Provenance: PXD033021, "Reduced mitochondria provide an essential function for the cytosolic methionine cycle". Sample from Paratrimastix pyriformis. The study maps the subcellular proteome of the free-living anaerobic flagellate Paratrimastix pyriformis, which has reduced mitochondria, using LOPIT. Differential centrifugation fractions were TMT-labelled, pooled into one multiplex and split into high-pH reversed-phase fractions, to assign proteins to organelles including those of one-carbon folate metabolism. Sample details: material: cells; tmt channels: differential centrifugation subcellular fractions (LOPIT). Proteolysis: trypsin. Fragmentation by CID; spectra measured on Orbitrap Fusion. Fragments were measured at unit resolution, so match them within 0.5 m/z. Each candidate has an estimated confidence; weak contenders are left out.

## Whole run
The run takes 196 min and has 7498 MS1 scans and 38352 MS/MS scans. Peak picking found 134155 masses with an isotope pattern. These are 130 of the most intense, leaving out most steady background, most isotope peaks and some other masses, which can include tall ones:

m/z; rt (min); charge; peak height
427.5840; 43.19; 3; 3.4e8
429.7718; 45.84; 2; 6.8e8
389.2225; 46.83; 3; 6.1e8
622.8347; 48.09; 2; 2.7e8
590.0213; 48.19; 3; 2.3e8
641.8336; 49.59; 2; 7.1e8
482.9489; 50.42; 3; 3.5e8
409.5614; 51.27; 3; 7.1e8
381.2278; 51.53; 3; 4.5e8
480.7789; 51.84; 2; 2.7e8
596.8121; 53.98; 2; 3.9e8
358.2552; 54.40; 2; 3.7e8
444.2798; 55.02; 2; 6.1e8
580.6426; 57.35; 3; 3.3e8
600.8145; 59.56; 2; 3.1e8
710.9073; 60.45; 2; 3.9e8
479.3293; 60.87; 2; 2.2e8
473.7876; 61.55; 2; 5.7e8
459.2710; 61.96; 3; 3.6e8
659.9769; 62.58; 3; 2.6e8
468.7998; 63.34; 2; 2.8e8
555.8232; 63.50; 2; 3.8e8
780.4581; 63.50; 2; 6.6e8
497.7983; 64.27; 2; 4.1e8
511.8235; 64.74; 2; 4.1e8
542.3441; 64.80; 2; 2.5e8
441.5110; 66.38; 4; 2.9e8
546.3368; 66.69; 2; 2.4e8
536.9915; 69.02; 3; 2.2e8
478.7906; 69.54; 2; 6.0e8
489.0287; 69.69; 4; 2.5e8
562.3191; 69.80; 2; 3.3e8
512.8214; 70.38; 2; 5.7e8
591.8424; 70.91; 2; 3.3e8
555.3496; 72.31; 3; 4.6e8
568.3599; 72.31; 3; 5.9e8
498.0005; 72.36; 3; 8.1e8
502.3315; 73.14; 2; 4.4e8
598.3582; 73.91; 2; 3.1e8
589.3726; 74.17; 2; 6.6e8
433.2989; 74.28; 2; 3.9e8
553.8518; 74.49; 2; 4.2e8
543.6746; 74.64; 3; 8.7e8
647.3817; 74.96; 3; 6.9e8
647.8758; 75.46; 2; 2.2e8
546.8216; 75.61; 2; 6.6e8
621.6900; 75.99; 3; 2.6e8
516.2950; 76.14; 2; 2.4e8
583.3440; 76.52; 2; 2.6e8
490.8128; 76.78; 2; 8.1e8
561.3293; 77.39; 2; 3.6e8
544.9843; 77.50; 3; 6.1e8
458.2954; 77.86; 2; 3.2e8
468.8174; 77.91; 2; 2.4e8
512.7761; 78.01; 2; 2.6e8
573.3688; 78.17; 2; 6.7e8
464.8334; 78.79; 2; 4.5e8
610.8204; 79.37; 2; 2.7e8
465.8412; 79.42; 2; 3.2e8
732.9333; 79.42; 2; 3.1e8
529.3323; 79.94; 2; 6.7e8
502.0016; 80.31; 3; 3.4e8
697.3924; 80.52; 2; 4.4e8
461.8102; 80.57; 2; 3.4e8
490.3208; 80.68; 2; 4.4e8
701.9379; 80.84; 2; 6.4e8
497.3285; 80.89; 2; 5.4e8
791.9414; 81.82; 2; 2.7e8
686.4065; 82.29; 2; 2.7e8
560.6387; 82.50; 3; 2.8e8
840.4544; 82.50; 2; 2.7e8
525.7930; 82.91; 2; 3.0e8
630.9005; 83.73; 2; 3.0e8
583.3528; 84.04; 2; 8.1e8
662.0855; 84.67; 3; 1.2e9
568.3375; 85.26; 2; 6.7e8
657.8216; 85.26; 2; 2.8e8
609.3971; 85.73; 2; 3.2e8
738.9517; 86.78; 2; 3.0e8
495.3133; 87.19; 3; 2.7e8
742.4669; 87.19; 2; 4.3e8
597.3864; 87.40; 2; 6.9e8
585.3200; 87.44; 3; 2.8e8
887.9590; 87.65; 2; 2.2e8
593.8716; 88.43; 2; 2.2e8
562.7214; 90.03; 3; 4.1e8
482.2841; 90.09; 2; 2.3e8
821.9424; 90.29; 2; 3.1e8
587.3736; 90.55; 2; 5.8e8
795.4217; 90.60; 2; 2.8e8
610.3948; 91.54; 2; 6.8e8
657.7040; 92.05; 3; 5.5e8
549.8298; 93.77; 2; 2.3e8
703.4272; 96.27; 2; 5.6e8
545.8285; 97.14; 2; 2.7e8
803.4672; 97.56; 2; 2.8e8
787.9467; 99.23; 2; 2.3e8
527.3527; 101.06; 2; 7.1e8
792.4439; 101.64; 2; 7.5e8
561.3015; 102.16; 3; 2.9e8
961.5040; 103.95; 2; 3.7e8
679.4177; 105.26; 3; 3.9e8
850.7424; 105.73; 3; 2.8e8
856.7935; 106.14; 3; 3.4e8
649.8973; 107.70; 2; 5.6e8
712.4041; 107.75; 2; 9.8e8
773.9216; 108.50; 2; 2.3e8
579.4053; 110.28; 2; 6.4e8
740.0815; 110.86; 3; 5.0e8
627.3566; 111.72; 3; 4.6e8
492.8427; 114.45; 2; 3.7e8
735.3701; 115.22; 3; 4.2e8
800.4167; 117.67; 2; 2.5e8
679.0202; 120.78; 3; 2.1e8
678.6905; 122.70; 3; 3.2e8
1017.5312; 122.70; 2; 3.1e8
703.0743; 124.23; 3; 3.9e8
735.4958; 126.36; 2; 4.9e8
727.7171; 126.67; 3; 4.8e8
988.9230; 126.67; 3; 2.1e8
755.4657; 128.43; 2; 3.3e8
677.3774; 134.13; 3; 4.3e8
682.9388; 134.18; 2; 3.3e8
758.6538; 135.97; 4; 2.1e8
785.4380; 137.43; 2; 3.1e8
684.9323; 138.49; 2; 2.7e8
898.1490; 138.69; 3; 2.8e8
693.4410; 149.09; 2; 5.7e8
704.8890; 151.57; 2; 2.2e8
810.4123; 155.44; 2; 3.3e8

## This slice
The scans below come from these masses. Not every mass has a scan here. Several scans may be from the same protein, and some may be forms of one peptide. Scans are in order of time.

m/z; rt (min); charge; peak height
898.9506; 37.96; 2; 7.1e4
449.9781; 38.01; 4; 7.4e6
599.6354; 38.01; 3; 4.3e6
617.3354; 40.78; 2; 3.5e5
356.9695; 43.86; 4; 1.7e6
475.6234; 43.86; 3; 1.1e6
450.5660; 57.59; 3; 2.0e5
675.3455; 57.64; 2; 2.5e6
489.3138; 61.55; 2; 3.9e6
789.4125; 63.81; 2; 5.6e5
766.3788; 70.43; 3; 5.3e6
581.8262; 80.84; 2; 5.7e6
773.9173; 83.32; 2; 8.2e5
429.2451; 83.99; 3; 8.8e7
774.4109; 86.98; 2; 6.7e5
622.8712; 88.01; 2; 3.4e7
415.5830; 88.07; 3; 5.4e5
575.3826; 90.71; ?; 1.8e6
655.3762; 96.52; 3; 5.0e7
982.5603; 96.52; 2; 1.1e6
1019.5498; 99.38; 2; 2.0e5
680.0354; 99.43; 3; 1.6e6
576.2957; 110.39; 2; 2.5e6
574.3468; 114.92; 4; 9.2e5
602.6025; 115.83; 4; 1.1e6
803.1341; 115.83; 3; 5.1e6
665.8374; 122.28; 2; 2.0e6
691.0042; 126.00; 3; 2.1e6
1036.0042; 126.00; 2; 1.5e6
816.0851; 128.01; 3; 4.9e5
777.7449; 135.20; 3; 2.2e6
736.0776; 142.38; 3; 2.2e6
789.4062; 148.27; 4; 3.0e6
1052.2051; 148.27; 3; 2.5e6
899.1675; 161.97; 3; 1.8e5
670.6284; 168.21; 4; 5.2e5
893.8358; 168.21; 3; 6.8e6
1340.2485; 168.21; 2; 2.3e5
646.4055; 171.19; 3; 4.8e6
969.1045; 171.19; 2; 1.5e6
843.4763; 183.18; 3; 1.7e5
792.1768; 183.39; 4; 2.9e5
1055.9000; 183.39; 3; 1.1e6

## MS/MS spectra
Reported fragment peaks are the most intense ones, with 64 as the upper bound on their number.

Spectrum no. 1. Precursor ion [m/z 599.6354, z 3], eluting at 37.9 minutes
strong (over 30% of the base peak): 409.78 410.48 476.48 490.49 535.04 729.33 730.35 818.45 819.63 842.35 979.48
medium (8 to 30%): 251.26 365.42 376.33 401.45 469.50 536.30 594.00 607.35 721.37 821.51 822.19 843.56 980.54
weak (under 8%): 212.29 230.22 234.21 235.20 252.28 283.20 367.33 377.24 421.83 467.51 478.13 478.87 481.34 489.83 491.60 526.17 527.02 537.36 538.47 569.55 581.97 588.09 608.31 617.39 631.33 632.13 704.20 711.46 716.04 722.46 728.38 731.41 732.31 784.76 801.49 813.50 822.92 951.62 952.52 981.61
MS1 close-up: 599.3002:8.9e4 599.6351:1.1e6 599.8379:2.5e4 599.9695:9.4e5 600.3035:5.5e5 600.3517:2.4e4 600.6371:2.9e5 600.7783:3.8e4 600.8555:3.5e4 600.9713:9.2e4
Likeliest peptide: (tmt)-HSC(cam)DLHPNAC(cam)K(tmt)
Probability correct: 0.99
Peak assignments: 376.33: y1; 536.30: y2; 607.35: y3; 721.37: y4; 818.45: y5; 409.78: y5^2; 535.04: y7^2; 716.04: y10^2; 367.33: b1; 729.33: b4; 365.42: b4^2; 842.35: b5; 421.83: b5^2; 979.48: b6; 490.49: b6^2; 631.33: b9^2; 401.45: y5-NH3^2; 594.00: precursor-H2O^3; 537.36: y2 M+1; 608.31: y3 M+1; 722.46: y4 M+1; 730.35: b4 M+1; 819.63: y5 M+1

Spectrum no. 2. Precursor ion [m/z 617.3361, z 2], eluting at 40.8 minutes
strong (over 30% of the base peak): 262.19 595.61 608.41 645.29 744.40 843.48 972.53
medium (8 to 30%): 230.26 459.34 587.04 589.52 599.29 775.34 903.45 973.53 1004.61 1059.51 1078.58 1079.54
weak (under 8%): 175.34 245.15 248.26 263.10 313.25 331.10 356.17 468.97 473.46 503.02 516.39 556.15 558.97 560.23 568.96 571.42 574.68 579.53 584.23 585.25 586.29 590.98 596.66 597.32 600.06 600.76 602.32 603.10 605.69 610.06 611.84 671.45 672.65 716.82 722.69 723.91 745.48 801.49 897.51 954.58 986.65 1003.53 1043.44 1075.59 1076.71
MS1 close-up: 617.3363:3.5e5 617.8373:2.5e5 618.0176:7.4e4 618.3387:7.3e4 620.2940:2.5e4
Likeliest peptide: (tmt)-TQGEVVESR
Probability correct: 0.99
Peak assignments: 262.19: y2; 589.52: y5; 775.34: y7; 903.45: y8; 459.34: b2; 516.39: b3; 645.29: b4; 744.40: b5; 843.48: b6; 972.53: b7; 1059.51: b8; 245.15: y2-NH3; 571.42: y5-H2O; 954.58: b7-H2O; 608.41: precursor-H2O^2; 745.48: b5 M+1; 973.53: b7 M+1

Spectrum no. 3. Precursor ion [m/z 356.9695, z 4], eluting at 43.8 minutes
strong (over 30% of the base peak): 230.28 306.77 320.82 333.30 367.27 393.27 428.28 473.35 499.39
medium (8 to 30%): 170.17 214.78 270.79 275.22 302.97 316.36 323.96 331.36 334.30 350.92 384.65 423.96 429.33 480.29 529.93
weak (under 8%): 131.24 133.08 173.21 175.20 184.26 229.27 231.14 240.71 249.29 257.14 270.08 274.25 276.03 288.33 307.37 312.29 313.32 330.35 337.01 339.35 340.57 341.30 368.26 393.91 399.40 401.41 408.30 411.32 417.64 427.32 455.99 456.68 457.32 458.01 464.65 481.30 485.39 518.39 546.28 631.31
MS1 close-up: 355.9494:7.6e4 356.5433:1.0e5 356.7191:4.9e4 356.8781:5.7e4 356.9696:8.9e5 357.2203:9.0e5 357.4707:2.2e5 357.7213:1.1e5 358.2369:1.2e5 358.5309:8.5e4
Likeliest peptide: (tmt)-HLC(cam)K(tmt)PGVR
Probability correct: 0.99
Peak assignments: 175.20: y1; 274.25: y2; 331.36: y3; 428.28: y4; 214.78: y4^2; 393.27: y5^2; 473.35: y6^2; 529.93: y7^2; 367.27: b1; 480.29: b2; 320.82: b3^2; 499.39: b4^2; 333.30: b4^3; 339.35: a1; 368.26: b1 M+1; 429.33: y4 M+1; 481.30: b2 M+1

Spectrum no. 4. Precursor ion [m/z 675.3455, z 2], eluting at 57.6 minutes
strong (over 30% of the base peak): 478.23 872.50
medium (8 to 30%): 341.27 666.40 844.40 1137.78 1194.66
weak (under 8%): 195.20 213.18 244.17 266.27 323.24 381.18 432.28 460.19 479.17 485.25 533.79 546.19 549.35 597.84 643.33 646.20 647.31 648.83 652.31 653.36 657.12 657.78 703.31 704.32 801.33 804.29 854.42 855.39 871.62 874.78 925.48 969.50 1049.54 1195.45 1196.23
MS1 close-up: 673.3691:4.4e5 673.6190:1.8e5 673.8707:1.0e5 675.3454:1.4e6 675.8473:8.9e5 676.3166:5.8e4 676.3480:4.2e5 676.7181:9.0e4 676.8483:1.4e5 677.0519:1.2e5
Likeliest peptide: (tmt)-ANMTGPAPPAGH
Probability correct: 0.99
Peak assignments: 213.18: y2; 381.18: y4; 478.23: y5; 646.20: y7; 703.31: y8; 546.19: b3; 647.31: b4; 704.32: b5; 872.50: b7; 969.50: b8; 1137.78: b10; 1194.66: b11; 460.19: y5-H2O; 854.42: b7-H2O; 844.40: a7; 666.40: precursor-H2O^2; 479.17: y5 M+1

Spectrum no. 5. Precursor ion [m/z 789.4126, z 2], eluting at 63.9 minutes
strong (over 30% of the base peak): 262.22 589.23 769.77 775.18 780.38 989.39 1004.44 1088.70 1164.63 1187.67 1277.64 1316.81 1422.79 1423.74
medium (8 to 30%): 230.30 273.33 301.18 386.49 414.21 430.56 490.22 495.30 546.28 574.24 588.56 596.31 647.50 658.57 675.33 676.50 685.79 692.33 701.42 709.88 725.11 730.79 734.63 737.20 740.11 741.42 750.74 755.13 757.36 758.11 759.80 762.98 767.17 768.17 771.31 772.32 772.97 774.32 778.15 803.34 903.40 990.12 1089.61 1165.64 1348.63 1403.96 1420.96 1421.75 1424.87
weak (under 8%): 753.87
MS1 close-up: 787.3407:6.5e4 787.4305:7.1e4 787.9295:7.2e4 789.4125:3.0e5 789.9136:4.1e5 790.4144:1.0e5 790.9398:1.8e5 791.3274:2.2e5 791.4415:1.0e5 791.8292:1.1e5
Against scan 2, the neutral mass is about 344.15 Da heavier. Recurring here: that scan's y2, y5, y7 and y8. Shifted by that mass: scan 2's b2 to 803.34 (b5 here), b4 to 989.39 (b7 here), b5 to 1088.70 (b8 here), b6 to 1187.67 (b9 here), b7 to 1316.81 (b10 here).
Likeliest peptide: (tmt)-AIC(cam)TQGEVVESR
Probability correct: 0.99
Peak assignments: 262.22: y2; 490.22: y4; 589.23: y5; 775.18: y7; 903.40: y8; 1004.44: y9; 1164.63: y10; 1277.64: y11; 301.18: b1; 414.21: b2; 574.24: b3; 675.33: b4; 803.34: b5; 989.39: b7; 1088.70: b8; 1187.67: b9; 1316.81: b10; 757.36: y7-H2O; 273.33: a1; 546.28: a3; 780.38: precursor-H2O^2; 676.50: b4 M+1; 1089.61: b8 M+1; 1165.64: y10 M+1

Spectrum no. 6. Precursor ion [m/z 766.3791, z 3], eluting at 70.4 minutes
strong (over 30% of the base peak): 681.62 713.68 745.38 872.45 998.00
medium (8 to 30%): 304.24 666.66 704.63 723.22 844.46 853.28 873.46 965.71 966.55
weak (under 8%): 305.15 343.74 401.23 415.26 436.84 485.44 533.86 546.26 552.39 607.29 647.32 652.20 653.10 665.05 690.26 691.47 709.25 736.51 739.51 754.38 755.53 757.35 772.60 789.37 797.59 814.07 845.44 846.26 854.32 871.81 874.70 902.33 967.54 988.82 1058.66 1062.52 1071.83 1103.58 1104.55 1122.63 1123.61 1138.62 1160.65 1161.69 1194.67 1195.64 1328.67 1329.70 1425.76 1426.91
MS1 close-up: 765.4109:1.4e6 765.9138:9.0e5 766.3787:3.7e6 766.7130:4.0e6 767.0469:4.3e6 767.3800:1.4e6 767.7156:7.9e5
Compared with scan 4, the neutral mass is about 947.44 Da heavier. Recurring here: scan 4's b4, b7 and b11. Shifted by that mass: that scan's y2 to 1160.65 (y10 here), y4 to 1328.67 (y12 here), y5 to 1425.76 (y13 here).
Likeliest peptide: (tmt)-ANMTGPAPPAGHLVM(ox)TSDER
Probability correct: 0.99
Peak assignments: 304.24: y2; 607.29: y5; 754.38: y6; 853.28: y7; 966.55: y8; 1103.58: y9; 552.39: y9^2; 1160.65: y10; 1328.67: y12; 665.05: y12^2; 1425.76: y13; 713.68: y13^2; 797.59: y15^2; 415.26: b2; 647.32: b4; 872.45: b7; 1194.67: b11; 723.22: b13^2; 772.60: b14^2; 704.63: y13-H2O^2; 844.46: a7; 666.66: b12^2 or y19^3; 755.53: y6 M+1; 854.32: y7 M+1; 873.46: b7 M+1; 967.54: y8 M+1; 1161.69: y10 M+1; 1195.64: b11 M+1; 1329.70: y12 M+1

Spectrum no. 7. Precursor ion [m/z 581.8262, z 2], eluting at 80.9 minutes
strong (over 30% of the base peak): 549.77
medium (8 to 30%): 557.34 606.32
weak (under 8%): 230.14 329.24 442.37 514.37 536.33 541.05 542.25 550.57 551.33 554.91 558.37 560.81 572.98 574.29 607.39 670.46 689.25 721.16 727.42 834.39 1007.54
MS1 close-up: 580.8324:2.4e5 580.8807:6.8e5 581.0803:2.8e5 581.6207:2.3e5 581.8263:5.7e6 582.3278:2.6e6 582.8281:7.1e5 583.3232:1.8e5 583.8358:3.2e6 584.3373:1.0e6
Likeliest peptide: (tmt)-VLDLGM(ox)NR
Probability correct: 0.99
Peak assignments: 606.32: y5; 329.24: b1; 442.37: b2; 557.34: b3; 670.46: b4; 727.42: b5; 572.98: precursor-H2O^2; 558.37: b3 M+1; 607.39: y5 M+1

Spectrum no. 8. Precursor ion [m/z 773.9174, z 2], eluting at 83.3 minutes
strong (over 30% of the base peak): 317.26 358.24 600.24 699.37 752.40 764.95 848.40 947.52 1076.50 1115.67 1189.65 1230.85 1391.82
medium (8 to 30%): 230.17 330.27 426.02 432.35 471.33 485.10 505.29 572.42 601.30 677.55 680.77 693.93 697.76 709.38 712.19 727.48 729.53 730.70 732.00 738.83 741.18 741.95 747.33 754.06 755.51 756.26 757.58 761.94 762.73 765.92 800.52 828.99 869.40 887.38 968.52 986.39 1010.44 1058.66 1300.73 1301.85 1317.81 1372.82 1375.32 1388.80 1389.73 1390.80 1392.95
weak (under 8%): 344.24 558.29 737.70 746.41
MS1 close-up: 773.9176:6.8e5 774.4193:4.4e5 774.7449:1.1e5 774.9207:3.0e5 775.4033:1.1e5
Likeliest peptide: (tmt)-QLEVTSVEDAAR
Probability correct: 0.99
Peak assignments: 317.26: y3; 432.35: y4; 747.33: y7; 848.40: y8; 947.52: y9; 1076.50: y10; 1189.65: y11; 358.24: b1; 471.33: b2; 600.24: b3; 699.37: b4; 800.52: b5; 887.38: b6; 1115.67: b8; 558.29: b8^2; 1230.85: b9; 1372.82: b11; 968.52: b7-H2O; 330.27: a1; 572.42: a3; 764.95: precursor-H2O^2; 601.30: b3 M+1

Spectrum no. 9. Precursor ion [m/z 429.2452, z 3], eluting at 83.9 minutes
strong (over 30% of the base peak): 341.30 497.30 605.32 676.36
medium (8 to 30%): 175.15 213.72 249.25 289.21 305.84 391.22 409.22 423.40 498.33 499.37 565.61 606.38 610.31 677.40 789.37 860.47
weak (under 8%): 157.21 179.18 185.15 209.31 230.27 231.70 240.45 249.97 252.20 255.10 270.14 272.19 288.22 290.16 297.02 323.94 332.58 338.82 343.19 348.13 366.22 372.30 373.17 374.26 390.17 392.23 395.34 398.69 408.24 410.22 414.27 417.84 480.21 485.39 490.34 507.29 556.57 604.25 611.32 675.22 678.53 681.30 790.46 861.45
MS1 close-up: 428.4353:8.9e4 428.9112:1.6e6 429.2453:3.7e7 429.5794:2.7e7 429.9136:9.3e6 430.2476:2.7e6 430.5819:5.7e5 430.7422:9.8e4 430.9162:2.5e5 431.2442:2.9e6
Likeliest peptide: (tmt)-LFDALAHNR
Probability correct: 0.99
Peak assignments: 175.15: y1; 289.21: y2; 213.72: y3^2; 497.30: y4; 249.25: y4^2; 610.31: y5; 305.84: y5^2; 341.30: y6^2; 343.19: b1; 490.34: b2; 605.32: b3; 676.36: b4; 338.82: b4^2; 789.37: b5; 395.34: b5^2; 860.47: b6; 556.57: b8^2; 272.19: y2-NH3; 408.24: y3-H2O; 409.22: y3-NH3; 480.21: y4-NH3; 423.40: precursor-H2O^3; 410.22: y3-NH3 M+1; 498.33: y4 M+1; 606.38: b3 M+1; 611.32: y5 M+1; 677.40: b4 M+1; 790.46: b5 M+1; 861.45: b6 M+1

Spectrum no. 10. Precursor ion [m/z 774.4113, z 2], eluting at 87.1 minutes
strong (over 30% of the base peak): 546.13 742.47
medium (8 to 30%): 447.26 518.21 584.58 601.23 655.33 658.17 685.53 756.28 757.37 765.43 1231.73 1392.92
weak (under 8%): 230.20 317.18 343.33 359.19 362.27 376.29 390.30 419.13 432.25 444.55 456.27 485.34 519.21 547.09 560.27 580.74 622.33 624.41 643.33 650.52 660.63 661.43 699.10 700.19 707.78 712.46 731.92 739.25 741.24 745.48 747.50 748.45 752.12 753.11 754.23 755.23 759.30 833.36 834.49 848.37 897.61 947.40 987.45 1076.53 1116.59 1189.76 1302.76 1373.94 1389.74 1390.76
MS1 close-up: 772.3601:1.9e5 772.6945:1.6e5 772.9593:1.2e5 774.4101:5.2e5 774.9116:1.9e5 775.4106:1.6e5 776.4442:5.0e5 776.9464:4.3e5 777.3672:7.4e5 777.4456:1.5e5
Compared with scan 8, this peptide measures about 0.99 Da heavier. Recurring here: that scan's y3, y4, y7, y8, y9, y10 and y11.
Likeliest peptide: (tmt)-Q(deam)LEVTSVEDAAR
Probability correct: 0.99
Peak assignments: 317.18: y3; 432.25: y4; 747.50: y7; 848.37: y8; 947.40: y9; 1076.53: y10; 1189.76: y11; 359.19: b1; 601.23: b3; 987.45: b7; 1116.59: b8; 1231.73: b9; 1302.76: b10; 643.33: y6-NH3; 584.58: b3-NH3; 765.43: precursor-H2O^2; 748.45: y7 M+1

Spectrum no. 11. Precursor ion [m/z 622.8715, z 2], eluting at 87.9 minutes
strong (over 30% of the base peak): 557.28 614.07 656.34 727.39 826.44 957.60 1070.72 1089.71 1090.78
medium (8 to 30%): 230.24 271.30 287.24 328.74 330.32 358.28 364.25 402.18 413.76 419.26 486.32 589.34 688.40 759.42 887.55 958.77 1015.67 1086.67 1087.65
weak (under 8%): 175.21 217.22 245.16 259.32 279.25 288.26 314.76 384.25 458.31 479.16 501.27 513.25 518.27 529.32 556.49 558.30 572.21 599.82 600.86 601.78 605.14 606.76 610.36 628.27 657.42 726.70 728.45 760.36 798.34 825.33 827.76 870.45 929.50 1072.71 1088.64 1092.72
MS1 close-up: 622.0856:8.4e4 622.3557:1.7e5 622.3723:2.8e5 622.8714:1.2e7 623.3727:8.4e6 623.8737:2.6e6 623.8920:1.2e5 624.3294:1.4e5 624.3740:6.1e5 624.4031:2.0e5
Likeliest peptide: (tmt)-GAQAVAVMLR
Probability correct: 0.99
Peak assignments: 175.21: y1; 288.26: y2; 419.26: y3; 518.27: y4; 589.34: y5; 688.40: y6; 759.42: y7; 887.55: y8; 287.24: b1; 358.28: b2; 486.32: b3; 557.28: b4; 656.34: b5; 727.39: b6; 826.44: b7; 957.60: b8; 1070.72: b9; 402.18: y3-NH3; 501.27: y4-NH3; 870.45: y8-NH3; 259.32: a1; 330.32: a2; 458.31: a3; 529.32: a4; 614.07: precursor-H2O^2; 558.30: b4 M+1; 657.42: b5 M+1; 728.45: b6 M+1; 760.36: y7 M+1; 958.77: b8 M+1

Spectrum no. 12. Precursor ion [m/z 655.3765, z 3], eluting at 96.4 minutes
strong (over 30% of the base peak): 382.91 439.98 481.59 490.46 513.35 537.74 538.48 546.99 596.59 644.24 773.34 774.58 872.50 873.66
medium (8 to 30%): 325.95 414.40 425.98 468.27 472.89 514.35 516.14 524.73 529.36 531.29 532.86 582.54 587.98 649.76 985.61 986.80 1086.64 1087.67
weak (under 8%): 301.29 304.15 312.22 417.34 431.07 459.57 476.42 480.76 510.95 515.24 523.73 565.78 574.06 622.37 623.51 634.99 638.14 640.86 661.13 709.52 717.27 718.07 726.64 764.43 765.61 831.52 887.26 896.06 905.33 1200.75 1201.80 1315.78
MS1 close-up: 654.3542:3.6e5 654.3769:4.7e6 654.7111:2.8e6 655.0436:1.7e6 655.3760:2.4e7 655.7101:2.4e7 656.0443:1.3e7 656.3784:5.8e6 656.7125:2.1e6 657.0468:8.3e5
Likeliest peptide: (tmt)-ALVHNNTLVELNLER
Probability correct: 0.99
Peak assignments: 304.15: y2; 417.34: y3; 531.29: y4; 644.24: y5; 773.34: y6; 872.50: y7; 985.61: y8; 1086.64: y9; 1200.75: y10; 726.64: y12^2; 301.29: b1; 414.40: b2; 513.35: b3; 325.95: b4^2; 764.43: b5; 382.91: b5^2; 439.98: b6^2; 490.46: b7^2; 546.99: b8^2; 596.59: b9^2; 765.61: b12-H2O^2; 649.76: precursor-H2O^3; 514.35: b3 M+1; 873.66: y7 M+1; 1087.67: y9 M+1

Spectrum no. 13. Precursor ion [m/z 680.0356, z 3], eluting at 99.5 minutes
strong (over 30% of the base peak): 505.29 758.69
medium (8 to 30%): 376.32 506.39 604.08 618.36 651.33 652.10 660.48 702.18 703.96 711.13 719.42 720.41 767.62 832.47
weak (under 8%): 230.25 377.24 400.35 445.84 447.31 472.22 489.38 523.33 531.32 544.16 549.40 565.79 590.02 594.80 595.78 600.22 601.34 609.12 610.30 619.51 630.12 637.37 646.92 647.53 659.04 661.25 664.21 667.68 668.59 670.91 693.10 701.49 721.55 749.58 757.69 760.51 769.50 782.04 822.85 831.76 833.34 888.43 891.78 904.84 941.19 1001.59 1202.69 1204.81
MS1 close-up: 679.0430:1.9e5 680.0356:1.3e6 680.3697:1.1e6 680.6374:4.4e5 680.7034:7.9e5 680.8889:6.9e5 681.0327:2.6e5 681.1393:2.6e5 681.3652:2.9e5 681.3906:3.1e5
Likeliest peptide: (tmt)-M(ox)N(deam)GNNLSQTITIEK(tmt)
Probability correct: 0.85
Lower-ranked matches: (tmt)-M(ox)NGN(deam)NLSQTITIEK(tmt) - 0.05; (tmt)-M(ox)NGNN(deam)LSQTITIEK(tmt) - 0.05
The fragments leave the site open.
Peak assignments under the best match: 376.32: y1; 505.29: y2; 618.36: y3; 719.42: y4; 832.47: y5; 604.08: b9^2; 660.48: b10^2; 711.13: b11^2; 767.62: b12^2; 701.49: y4-H2O; 594.80: b9-H2O^2; 651.33: b10-H2O^2; 758.69: b12-H2O^2; 506.39: y2 M+1; 619.51: y3 M+1; 720.41: y4 M+1; 833.34: y5 M+1

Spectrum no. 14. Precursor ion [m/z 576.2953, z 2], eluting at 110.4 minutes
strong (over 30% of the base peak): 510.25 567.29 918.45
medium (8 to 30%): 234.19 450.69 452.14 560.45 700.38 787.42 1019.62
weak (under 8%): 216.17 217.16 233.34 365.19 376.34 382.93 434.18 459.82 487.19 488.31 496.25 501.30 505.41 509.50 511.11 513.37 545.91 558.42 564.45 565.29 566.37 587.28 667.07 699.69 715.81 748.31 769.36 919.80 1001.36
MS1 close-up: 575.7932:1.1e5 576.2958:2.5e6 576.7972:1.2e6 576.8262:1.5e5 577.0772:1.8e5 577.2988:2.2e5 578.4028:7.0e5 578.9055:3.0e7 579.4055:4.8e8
Likeliest peptide: (tmt)-ELDISMTN
Probability correct: 0.99
Peak assignments: 234.19: y2; 365.19: y3; 452.14: y4; 587.28: b3; 700.38: b4; 787.42: b5; 918.45: b6; 1019.62: b7; 217.16: y2-NH3; 434.18: y4-H2O; 769.36: b5-H2O; 567.29: precursor-H2O^2

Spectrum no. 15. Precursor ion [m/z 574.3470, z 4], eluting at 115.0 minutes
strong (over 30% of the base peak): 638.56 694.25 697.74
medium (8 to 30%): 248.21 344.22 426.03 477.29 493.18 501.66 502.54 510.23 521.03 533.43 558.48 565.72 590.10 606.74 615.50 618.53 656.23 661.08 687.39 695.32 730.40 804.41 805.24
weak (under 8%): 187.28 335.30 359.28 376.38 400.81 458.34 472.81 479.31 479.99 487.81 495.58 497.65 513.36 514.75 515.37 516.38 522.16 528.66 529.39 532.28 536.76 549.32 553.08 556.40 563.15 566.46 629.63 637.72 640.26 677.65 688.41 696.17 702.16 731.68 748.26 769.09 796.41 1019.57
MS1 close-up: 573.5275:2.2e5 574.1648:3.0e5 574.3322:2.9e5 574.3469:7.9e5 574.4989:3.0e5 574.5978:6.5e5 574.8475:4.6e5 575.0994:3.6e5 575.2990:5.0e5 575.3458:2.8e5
Likeliest peptide: (tmt)-TLNLSFNPLAGHLPLTK(tmt)
Probability correct: 0.99
Peak assignments: 376.38: y1; 477.29: y2; 687.39: y4; 344.22: y4^2; 533.43: y8^2; 590.10: y9^2; 638.56: y10^2; 769.09: y12^2; 1019.57: b7; 510.23: b7^2; 615.50: b9^2; 804.41: b13^2; 730.40: a5; 558.48: b3 or b8^2; 688.41: y4 M+1

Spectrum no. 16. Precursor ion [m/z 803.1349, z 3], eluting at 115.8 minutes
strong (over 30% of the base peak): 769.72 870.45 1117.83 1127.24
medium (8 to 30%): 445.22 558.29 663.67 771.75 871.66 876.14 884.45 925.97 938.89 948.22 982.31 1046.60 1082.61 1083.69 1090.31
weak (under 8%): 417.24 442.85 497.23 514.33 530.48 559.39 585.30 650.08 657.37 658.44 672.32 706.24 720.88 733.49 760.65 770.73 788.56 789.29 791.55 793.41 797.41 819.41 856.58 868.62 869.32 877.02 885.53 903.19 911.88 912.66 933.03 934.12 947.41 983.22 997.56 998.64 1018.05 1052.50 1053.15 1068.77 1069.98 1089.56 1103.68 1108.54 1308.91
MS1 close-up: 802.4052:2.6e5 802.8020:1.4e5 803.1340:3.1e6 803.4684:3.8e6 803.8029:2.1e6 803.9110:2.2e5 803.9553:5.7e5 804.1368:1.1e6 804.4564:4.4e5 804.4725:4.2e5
Likeliest peptide: (tmt)-SGAIVGGLLATRPDVVSAPIER
Probability correct: 0.99
Peak assignments: 514.33: y4; 672.32: y6; 870.45: y8; 1082.61: y10; 876.14: y17^2; 925.97: y18^2; 982.31: y19^2; 1046.60: y21^2; 445.22: b3; 558.29: b4; 657.37: b5; 884.45: b8; 997.56: b9; 1068.77: b10; 663.67: b12^2; 769.72: b14^2; 868.62: b16^2; 497.23: y4-NH3; 559.39: b4 M+1; 658.44: b5 M+1; 885.53: b8 M+1; 998.64: b9 M+1; 1083.69: y10 M+1

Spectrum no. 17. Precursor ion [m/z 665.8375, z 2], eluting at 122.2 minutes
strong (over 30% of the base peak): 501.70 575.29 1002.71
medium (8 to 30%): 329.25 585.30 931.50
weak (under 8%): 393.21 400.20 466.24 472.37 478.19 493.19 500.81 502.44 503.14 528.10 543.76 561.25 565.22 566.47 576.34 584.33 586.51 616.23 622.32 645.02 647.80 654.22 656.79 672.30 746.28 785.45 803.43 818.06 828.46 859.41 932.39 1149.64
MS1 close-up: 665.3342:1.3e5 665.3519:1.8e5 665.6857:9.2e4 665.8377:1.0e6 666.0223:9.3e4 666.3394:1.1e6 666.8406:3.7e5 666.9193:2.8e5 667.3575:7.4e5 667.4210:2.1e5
Likeliest peptide: (tmt)-NQLSMQAFY
Probability correct: 0.99
Peak assignments: 329.25: y2; 400.20: y3; 528.10: y4; 746.28: y6; 472.37: b2; 585.30: b3; 672.30: b4; 803.43: b5; 931.50: b6; 1002.71: b7; 1149.64: b8; 654.22: b4-H2O; 656.79: precursor-H2O^2; 932.39: b6 M+1

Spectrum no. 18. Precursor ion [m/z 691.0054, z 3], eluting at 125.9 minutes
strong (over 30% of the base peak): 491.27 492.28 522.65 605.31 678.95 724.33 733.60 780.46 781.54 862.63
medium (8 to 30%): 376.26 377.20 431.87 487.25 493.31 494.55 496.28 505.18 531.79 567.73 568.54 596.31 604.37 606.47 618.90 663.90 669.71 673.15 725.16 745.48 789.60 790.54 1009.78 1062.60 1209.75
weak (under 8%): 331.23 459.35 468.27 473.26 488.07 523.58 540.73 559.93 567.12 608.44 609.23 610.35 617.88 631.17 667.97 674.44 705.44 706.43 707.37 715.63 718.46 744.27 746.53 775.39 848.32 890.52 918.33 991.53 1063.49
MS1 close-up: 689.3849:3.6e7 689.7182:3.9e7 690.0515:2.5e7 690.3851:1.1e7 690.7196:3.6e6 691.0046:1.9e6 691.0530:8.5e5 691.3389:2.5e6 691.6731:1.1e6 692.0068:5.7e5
Likeliest peptide: (tmt)-FLDLGDTAM(ox)PNEFAER
Probability correct: 0.99
Peak assignments: 522.65: y4; 862.63: y7; 431.87: y7^2; 1009.78: y8; 848.32: y15^2; 718.46: b4; 890.52: b6; 1209.75: b9; 605.31: b9^2 or b3; 1062.60: b8 or y9-H2O; 523.58: y4 M+1

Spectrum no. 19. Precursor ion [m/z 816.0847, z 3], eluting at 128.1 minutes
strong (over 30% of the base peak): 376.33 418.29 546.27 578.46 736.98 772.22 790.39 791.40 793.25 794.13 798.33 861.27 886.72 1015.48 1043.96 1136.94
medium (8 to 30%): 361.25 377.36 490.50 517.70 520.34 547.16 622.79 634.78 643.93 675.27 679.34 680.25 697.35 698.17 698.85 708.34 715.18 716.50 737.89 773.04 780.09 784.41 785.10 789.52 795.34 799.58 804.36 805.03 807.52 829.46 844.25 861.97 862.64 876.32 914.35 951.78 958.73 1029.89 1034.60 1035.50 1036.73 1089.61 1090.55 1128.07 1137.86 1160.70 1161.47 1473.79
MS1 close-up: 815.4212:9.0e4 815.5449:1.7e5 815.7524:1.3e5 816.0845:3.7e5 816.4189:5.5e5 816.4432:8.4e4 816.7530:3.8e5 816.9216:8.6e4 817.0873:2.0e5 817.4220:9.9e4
Likeliest peptide: LALSHDAPAPLSLADLADEQGWR
Probability correct: 0.99
Peak assignments: 361.25: y2; 418.29: y3; 546.27: y4; 675.27: y5; 790.39: y6; 861.27: y7; 1089.61: y9; 1160.70: y10; 1473.79: y13; 708.34: b7; 876.32: b9; 643.93: b13^2; 679.34: b14^2; 736.98: b15^2; 793.25: b16^2; 886.72: b18^2; 1015.48: b20^2; 1043.96: b21^2; 1136.94: b22^2; 578.46: b12-H2O^2; 784.41: b16-H2O^2; 1034.60: b21-H2O^2; 547.16: y4 M+1; 791.40: y6 M+1; 1090.55: y9 M+1

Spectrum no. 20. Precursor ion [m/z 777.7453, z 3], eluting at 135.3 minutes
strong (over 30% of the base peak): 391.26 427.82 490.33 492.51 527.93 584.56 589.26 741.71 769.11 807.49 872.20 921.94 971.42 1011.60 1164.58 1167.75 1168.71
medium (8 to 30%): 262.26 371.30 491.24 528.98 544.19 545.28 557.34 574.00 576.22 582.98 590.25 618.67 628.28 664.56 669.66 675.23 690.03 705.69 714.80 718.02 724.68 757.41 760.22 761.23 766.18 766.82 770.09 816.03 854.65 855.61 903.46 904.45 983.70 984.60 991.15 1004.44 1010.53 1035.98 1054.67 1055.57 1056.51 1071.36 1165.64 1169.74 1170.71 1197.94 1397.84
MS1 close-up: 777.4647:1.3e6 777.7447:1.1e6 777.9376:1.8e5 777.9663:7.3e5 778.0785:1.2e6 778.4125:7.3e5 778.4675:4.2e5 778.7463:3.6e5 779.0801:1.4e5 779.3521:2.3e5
Compared with scan 5, the neutral mass is about 753.40 Da heavier. The peaks in common include scan 5's y2, y4, y5, y8, y9 and y10. Shifted by that mass: that scan's b1 to 1054.67 (b9 here), b2 to 1167.75 (b10 here).
Likeliest peptide: (tmt)-AGAQALIEAIC(cam)TQGEVVESR
Probability correct: 0.99
Peak assignments: 262.26: y2; 391.26: y3; 490.33: y4; 589.26: y5; 903.46: y8; 1004.44: y9; 1164.58: y10; 582.98: y10^2; 675.23: y12^2; 557.34: b4; 628.28: b5; 741.71: b6; 854.65: b7; 983.70: b8; 492.51: b8^2; 1054.67: b9; 1167.75: b10; 584.56: b10^2; 664.56: b11^2; 714.80: b12^2; 807.49: b14^2; 872.20: b15^2; 921.94: b16^2; 971.42: b17^2; 1035.98: b18^2; 757.41: y7-H2O; 574.00: y10-H2O^2; 491.24: y4 M+1; 590.25: y5 M+1; 855.61: b7 M+1; 904.45: y8 M+1; 984.60: b8 M+1; 1165.64: y10 M+1

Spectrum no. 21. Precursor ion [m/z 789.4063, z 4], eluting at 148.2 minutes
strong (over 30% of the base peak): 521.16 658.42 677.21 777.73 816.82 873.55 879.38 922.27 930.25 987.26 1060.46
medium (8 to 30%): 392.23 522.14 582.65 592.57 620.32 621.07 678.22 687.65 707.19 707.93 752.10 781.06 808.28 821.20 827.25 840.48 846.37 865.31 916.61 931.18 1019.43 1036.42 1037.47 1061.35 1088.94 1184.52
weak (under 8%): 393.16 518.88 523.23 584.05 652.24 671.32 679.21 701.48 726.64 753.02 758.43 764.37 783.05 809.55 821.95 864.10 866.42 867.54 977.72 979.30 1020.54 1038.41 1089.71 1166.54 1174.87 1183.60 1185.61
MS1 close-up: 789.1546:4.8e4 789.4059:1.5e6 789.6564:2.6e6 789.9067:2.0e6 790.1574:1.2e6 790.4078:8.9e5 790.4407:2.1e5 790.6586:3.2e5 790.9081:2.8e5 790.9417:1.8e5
Likeliest peptide: (tmt)-SIAAVLGANHPLEELNLFGNGMGVEGC(cam)R
Probability correct: 0.99
Peak assignments: 392.23: y3; 521.16: y4; 620.32: y5; 677.21: y6; 808.28: y7; 865.31: y8; 979.30: y9; 1036.42: y10; 518.88: y10^2; 1183.60: y11; 592.57: y11^2; 827.25: y15^2; 671.32: b5; 582.65: b10^2; 687.65: b12^2; 752.10: b13^2; 816.82: b14^2; 930.25: b16^2; 1060.46: b18^2; 1088.94: b19^2; 1019.43: y10-NH3; 1166.54: y11-NH3; 393.16: y3 M+1; 522.14: y4 M+1; 678.22: y6 M+1; 866.42: y8 M+1; 1020.54: y10-NH3 M+1; 1037.47: y10 M+1

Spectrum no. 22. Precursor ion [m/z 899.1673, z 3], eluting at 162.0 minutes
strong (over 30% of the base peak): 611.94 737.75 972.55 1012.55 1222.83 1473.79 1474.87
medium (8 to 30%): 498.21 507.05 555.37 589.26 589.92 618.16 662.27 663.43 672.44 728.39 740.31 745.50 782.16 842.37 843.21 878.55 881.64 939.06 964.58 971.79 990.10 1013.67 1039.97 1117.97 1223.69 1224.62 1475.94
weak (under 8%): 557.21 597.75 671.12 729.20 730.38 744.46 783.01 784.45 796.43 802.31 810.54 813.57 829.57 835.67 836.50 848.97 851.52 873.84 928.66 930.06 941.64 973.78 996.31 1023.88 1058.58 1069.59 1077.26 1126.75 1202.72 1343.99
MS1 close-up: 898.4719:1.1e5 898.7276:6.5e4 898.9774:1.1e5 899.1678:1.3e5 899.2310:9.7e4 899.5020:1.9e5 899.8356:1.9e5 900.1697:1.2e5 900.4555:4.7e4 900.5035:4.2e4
Likeliest peptide: (tmt)-TLLLNNNPIPNEGIM(ox)VVC(cam)GLLR
Probability correct: 0.90
Peak assignments: 618.16: y5; 1473.79: y13; 737.75: y13^2; 842.37: y15^2; 1126.75: y20^2; 557.21: b3; 784.45: b5; 1012.55: b7; 507.05: b7^2; 555.37: b8^2; 1222.83: b9; 611.94: b9^2; 782.16: b12^2; 810.54: b13^2; 990.10: b16^2; 1039.97: b17^2; 1058.58: y9-H2O; 728.39: y13-H2O^2; 881.64: b6-NH3; 1223.69: b9 M+1; 1474.87: y13 M+1

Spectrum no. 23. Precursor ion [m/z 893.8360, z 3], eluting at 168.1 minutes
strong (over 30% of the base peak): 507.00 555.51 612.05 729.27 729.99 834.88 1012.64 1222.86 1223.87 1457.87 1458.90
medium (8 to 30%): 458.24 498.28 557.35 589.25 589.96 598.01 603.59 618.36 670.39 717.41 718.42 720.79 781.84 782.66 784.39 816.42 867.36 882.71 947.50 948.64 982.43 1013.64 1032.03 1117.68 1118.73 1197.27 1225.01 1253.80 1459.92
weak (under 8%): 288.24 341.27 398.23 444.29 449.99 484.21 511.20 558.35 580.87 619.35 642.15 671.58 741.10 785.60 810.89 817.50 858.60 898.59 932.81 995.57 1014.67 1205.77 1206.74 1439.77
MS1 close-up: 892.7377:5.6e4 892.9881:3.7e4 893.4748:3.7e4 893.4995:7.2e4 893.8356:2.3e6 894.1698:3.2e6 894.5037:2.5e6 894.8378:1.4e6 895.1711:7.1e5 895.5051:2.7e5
Against scan 22, this peptide measures about 15.99 Da lighter. The peaks in common include that scan's b5, b7, b7^2, b8^2, b9, b9^2, b12^2 and y5. Shifted by that mass, divided by the ion's charge: scan 22's b16^2 to 982.43, b17^2 to 1032.03, y13 to 1457.87, y13^2 to 729.27.
Likeliest peptide: (tmt)-TLLLNNNPIPNEGIMVVC(cam)GLLR
Probability correct: 0.99
Peak assignments: 288.24: y2; 458.24: y4; 618.36: y5; 717.41: y6; 816.42: y7; 947.50: y8; 1117.68: y10; 1457.87: y13; 729.27: y13^2; 834.88: y15^2; 444.29: b2; 557.35: b3; 670.39: b4; 784.39: b5; 898.59: b6; 1012.64: b7; 507.00: b7^2; 555.51: b8^2; 1222.86: b9; 612.05: b9^2; 781.84: b12^2; 867.36: b14^2; 932.81: b15^2; 982.43: b16^2; 1032.03: b17^2; 1439.77: y13-H2O; 882.71: y16-H2O^2; 995.57: b7-NH3; 1205.77: b9-NH3; 558.35: b3 M+1; 619.35: y5 M+1; 671.58: b4 M+1; 718.42: y6 M+1; 817.50: y7 M+1; 1013.64: b7 M+1; 1206.74: b9-NH3 M+1; 1223.87: b9 M+1; 1458.90: y13 M+1

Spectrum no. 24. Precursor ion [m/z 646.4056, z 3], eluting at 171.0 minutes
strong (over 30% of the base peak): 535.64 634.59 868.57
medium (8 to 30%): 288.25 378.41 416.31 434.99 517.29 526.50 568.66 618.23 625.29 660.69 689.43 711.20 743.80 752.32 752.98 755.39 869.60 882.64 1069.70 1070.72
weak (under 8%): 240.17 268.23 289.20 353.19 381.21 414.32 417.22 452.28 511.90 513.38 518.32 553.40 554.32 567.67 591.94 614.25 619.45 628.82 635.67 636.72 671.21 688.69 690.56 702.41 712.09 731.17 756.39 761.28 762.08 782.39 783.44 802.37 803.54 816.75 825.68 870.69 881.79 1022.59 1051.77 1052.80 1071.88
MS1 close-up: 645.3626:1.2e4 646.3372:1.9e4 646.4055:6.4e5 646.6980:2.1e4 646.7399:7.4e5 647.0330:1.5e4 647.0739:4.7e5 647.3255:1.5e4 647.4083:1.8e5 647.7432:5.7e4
Likeliest peptide: (tmt)-ALVELIPGLLATTQLR
Probability correct: 0.99
Peak assignments: 288.25: y2; 416.31: y3; 517.29: y4; 618.23: y5; 689.43: y6; 802.37: y7; 1069.70: y10; 535.64: y10^2; 414.32: b2; 513.38: b3; 755.39: b5; 378.41: b5^2; 868.57: b6; 434.99: b6^2; 1022.59: b8; 511.90: b8^2; 568.66: b9^2; 660.69: b11^2; 711.20: b12^2; 825.68: b14^2; 526.50: y10-H2O^2; 417.22: y3 M+1; 518.32: y4 M+1; 690.56: y6 M+1; 756.39: b5 M+1; 869.60: b6 M+1; 1070.72: y10 M+1

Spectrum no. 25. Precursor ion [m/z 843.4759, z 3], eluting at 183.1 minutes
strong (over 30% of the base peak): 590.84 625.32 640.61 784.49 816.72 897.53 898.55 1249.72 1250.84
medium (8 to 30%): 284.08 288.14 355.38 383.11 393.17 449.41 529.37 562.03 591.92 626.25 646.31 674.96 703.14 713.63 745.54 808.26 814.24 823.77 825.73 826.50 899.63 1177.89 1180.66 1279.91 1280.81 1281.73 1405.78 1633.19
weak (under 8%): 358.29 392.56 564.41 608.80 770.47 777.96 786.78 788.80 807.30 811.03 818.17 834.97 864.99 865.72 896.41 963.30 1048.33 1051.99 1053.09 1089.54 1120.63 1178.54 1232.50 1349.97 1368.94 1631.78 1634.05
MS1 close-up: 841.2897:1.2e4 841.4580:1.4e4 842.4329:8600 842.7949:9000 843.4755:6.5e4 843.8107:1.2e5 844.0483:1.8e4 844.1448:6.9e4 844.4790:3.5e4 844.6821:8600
Likeliest peptide: (tmt)-SLVIAALPEGVPTWWDLYIR
Probability correct: 0.99
Peak assignments: 288.14: y2; 564.41: y4; 1249.72: y9; 625.32: y9^2; 674.96: y10^2; 1405.78: y11; 703.14: y11^2; 1631.78: y13; 816.72: y13^2; 529.37: b3; 784.49: b6; 897.53: b7; 449.41: b7^2; 1180.66: b10; 590.84: b10^2; 1279.91: b11; 640.61: b11^2; 1177.89: b19^2; 1232.50: y9-NH3; 807.30: y13-H2O^2; 1250.84: y9 M+1; 1280.81: b11 M+1

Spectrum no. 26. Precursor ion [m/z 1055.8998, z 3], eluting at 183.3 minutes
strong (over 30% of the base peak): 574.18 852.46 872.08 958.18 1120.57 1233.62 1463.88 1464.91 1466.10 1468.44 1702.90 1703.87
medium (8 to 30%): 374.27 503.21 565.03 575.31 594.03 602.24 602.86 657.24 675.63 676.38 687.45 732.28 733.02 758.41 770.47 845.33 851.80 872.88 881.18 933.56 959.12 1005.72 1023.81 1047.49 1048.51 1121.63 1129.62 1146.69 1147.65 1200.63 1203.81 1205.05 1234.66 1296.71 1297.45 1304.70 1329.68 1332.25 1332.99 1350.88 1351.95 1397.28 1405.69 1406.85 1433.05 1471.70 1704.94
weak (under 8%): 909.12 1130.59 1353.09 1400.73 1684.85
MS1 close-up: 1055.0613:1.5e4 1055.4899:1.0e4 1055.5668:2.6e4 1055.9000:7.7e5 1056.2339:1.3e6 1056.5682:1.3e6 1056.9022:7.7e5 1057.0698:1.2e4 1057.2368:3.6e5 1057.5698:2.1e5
Likeliest peptide: (tmt)-GLGSLLYNVGFIPTVTAIDC(cam)SAIAEAAGR
Probability correct: 0.99
Peak assignments: 374.27: y4; 503.21: y5; 687.45: y7; 758.41: y8; 1120.57: y11; 1233.62: y12; 1304.70: y13; 1405.69: y14; 1702.90: y17; 851.80: y17^2; 770.47: b6; 933.56: b7; 1047.49: b8; 1146.69: b9; 1203.81: b10; 1350.88: b11; 1463.88: b12; 881.18: b15^2; 1023.81: b18^2; 1296.71: b23^2; 1332.25: b24^2; 1684.85: y17-H2O; 1129.62: b9-NH3; 872.08: b15-H2O^2; 958.18: b17-H2O^2; 574.18: y6 or b9^2; 1121.63: y11 M+1; 1130.59: b9-NH3 M+1; 1147.65: b9 M+1; 1234.66: y12 M+1; 1351.95: b11 M+1; 1406.85: y14 M+1; 1464.91: b12 M+1; 1703.87: y17 M+1

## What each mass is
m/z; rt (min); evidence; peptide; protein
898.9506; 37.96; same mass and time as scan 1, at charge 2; (tmt)-HSC(cam)DLHPNAC(cam)K(tmt); Ubiquitinconjugating enzyme subfamily protein (A0ABQ8UK41)
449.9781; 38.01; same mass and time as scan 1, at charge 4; (tmt)-HSC(cam)DLHPNAC(cam)K(tmt); Ubiquitinconjugating enzyme subfamily protein (A0ABQ8UK41)
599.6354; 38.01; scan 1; (tmt)-HSC(cam)DLHPNAC(cam)K(tmt); Ubiquitinconjugating enzyme subfamily protein (A0ABQ8UK41)
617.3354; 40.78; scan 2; (tmt)-TQGEVVESR; Ubiquitinconjugating enzyme subfamily protein (A0ABQ8UK41)
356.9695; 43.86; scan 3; (tmt)-HLC(cam)K(tmt)PGVR; Ubiquitinconjugating enzyme subfamily protein (A0ABQ8UK41)
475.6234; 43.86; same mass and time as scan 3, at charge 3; (tmt)-HLC(cam)K(tmt)PGVR; Ubiquitinconjugating enzyme subfamily protein (A0ABQ8UK41)
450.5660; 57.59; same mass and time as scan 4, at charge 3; (tmt)-ANMTGPAPPAGH; Ubiquitinconjugating enzyme subfamily protein (A0ABQ8UK41)
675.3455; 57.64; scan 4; (tmt)-ANMTGPAPPAGH; Ubiquitinconjugating enzyme subfamily protein (A0ABQ8UK41)
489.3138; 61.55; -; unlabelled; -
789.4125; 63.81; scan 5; (tmt)-AIC(cam)TQGEVVESR; Ubiquitinconjugating enzyme subfamily protein (A0ABQ8UK41)
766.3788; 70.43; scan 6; (tmt)-ANMTGPAPPAGHLVM(ox)TSDER; Ubiquitinconjugating enzyme subfamily protein (A0ABQ8UK41)
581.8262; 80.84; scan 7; (tmt)-VLDLGM(ox)NR; Ubiquitinconjugating enzyme subfamily protein (A0ABQ8UK41)
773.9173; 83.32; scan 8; (tmt)-QLEVTSVEDAAR; Ubiquitinconjugating enzyme subfamily protein (A0ABQ8UK41)
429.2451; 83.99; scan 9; (tmt)-LFDALAHNR; Ubiquitinconjugating enzyme subfamily protein (A0ABQ8UK41)
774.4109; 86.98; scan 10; (tmt)-Q(deam)LEVTSVEDAAR; Ubiquitinconjugating enzyme subfamily protein (A0ABQ8UK41)
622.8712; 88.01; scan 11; (tmt)-GAQAVAVMLR; Ubiquitinconjugating enzyme subfamily protein (A0ABQ8UK41)
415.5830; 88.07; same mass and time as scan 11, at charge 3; (tmt)-GAQAVAVMLR; Ubiquitinconjugating enzyme subfamily protein (A0ABQ8UK41)
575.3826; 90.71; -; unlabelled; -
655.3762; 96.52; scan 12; (tmt)-ALVHNNTLVELNLER; Ubiquitinconjugating enzyme subfamily protein (A0ABQ8UK41)
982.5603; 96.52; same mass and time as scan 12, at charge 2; (tmt)-ALVHNNTLVELNLER; Ubiquitinconjugating enzyme subfamily protein (A0ABQ8UK41)
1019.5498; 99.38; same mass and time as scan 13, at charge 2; (tmt)-M(ox)N(deam)GNNLSQTITIEK(tmt) (site uncertain); Ubiquitinconjugating enzyme subfamily protein (A0ABQ8UK41)
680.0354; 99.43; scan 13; (tmt)-M(ox)N(deam)GNNLSQTITIEK(tmt) (site uncertain); Ubiquitinconjugating enzyme subfamily protein (A0ABQ8UK41)
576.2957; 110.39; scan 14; (tmt)-ELDISMTN; Ubiquitinconjugating enzyme subfamily protein (A0ABQ8UK41)
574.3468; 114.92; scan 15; (tmt)-TLNLSFNPLAGHLPLTK(tmt); Ubiquitinconjugating enzyme subfamily protein (A0ABQ8UK41)
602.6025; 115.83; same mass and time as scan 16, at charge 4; (tmt)-SGAIVGGLLATRPDVVSAPIER; Ubiquitinconjugating enzyme subfamily protein (A0ABQ8UK41)
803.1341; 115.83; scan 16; (tmt)-SGAIVGGLLATRPDVVSAPIER; Ubiquitinconjugating enzyme subfamily protein (A0ABQ8UK41)
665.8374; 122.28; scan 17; (tmt)-NQLSMQAFY; Ubiquitinconjugating enzyme subfamily protein (A0ABQ8UK41)
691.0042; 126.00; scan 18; (tmt)-FLDLGDTAM(ox)PNEFAER; Ubiquitinconjugating enzyme subfamily protein (A0ABQ8UK41)
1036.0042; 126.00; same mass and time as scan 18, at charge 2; (tmt)-FLDLGDTAM(ox)PNEFAER; Ubiquitinconjugating enzyme subfamily protein (A0ABQ8UK41)
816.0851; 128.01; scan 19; LALSHDAPAPLSLADLADEQGWR; Ubiquitinconjugating enzyme subfamily protein (A0ABQ8UK41)
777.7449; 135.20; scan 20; (tmt)-AGAQALIEAIC(cam)TQGEVVESR; Ubiquitinconjugating enzyme subfamily protein (A0ABQ8UK41)
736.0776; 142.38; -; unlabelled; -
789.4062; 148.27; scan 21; (tmt)-SIAAVLGANHPLEELNLFGNGMGVEGC(cam)R; Ubiquitinconjugating enzyme subfamily protein (A0ABQ8UK41)
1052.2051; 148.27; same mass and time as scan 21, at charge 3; (tmt)-SIAAVLGANHPLEELNLFGNGMGVEGC(cam)R; Ubiquitinconjugating enzyme subfamily protein (A0ABQ8UK41)
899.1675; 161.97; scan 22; (tmt)-TLLLNNNPIPNEGIM(ox)VVC(cam)GLLR; Ubiquitinconjugating enzyme subfamily protein (A0ABQ8UK41)
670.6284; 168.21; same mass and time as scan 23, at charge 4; (tmt)-TLLLNNNPIPNEGIMVVC(cam)GLLR; Ubiquitinconjugating enzyme subfamily protein (A0ABQ8UK41)
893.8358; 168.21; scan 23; (tmt)-TLLLNNNPIPNEGIMVVC(cam)GLLR; Ubiquitinconjugating enzyme subfamily protein (A0ABQ8UK41)
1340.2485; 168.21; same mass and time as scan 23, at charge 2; (tmt)-TLLLNNNPIPNEGIMVVC(cam)GLLR; Ubiquitinconjugating enzyme subfamily protein (A0ABQ8UK41)
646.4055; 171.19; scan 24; (tmt)-ALVELIPGLLATTQLR; Ubiquitinconjugating enzyme subfamily protein (A0ABQ8UK41)
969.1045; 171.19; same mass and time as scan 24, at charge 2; (tmt)-ALVELIPGLLATTQLR; Ubiquitinconjugating enzyme subfamily protein (A0ABQ8UK41)
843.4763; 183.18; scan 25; (tmt)-SLVIAALPEGVPTWWDLYIR; Ubiquitinconjugating enzyme subfamily protein (A0ABQ8UK41)
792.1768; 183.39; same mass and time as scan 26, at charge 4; (tmt)-GLGSLLYNVGFIPTVTAIDC(cam)SAIAEAAGR; Ubiquitinconjugating enzyme subfamily protein (A0ABQ8UK41)
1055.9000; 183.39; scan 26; (tmt)-GLGSLLYNVGFIPTVTAIDC(cam)SAIAEAAGR; Ubiquitinconjugating enzyme subfamily protein (A0ABQ8UK41)

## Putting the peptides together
- Scans 1, 2, 3, 4, 5, 6, 7, 8, 9, 10, 11, 12, 13, 14, 15, 16, 17, 18, 19, 20, 21, 22, 23, 24, 25 and 26: 24 peptides of Ubiquitinconjugating enzyme subfamily protein (PAPYR_6789, A0ABQ8UK41). These scans cover residues 531-542, 613-635, 641-680, 775-785, 800-807, 812-844, 898-926, 964-972, 976-991, 995-1026, 1038-1051, 1096-1117, 1160-1187, 1201-1208, 1213-1222, 1240-1259 and 1300-1321 of its 1479 residues.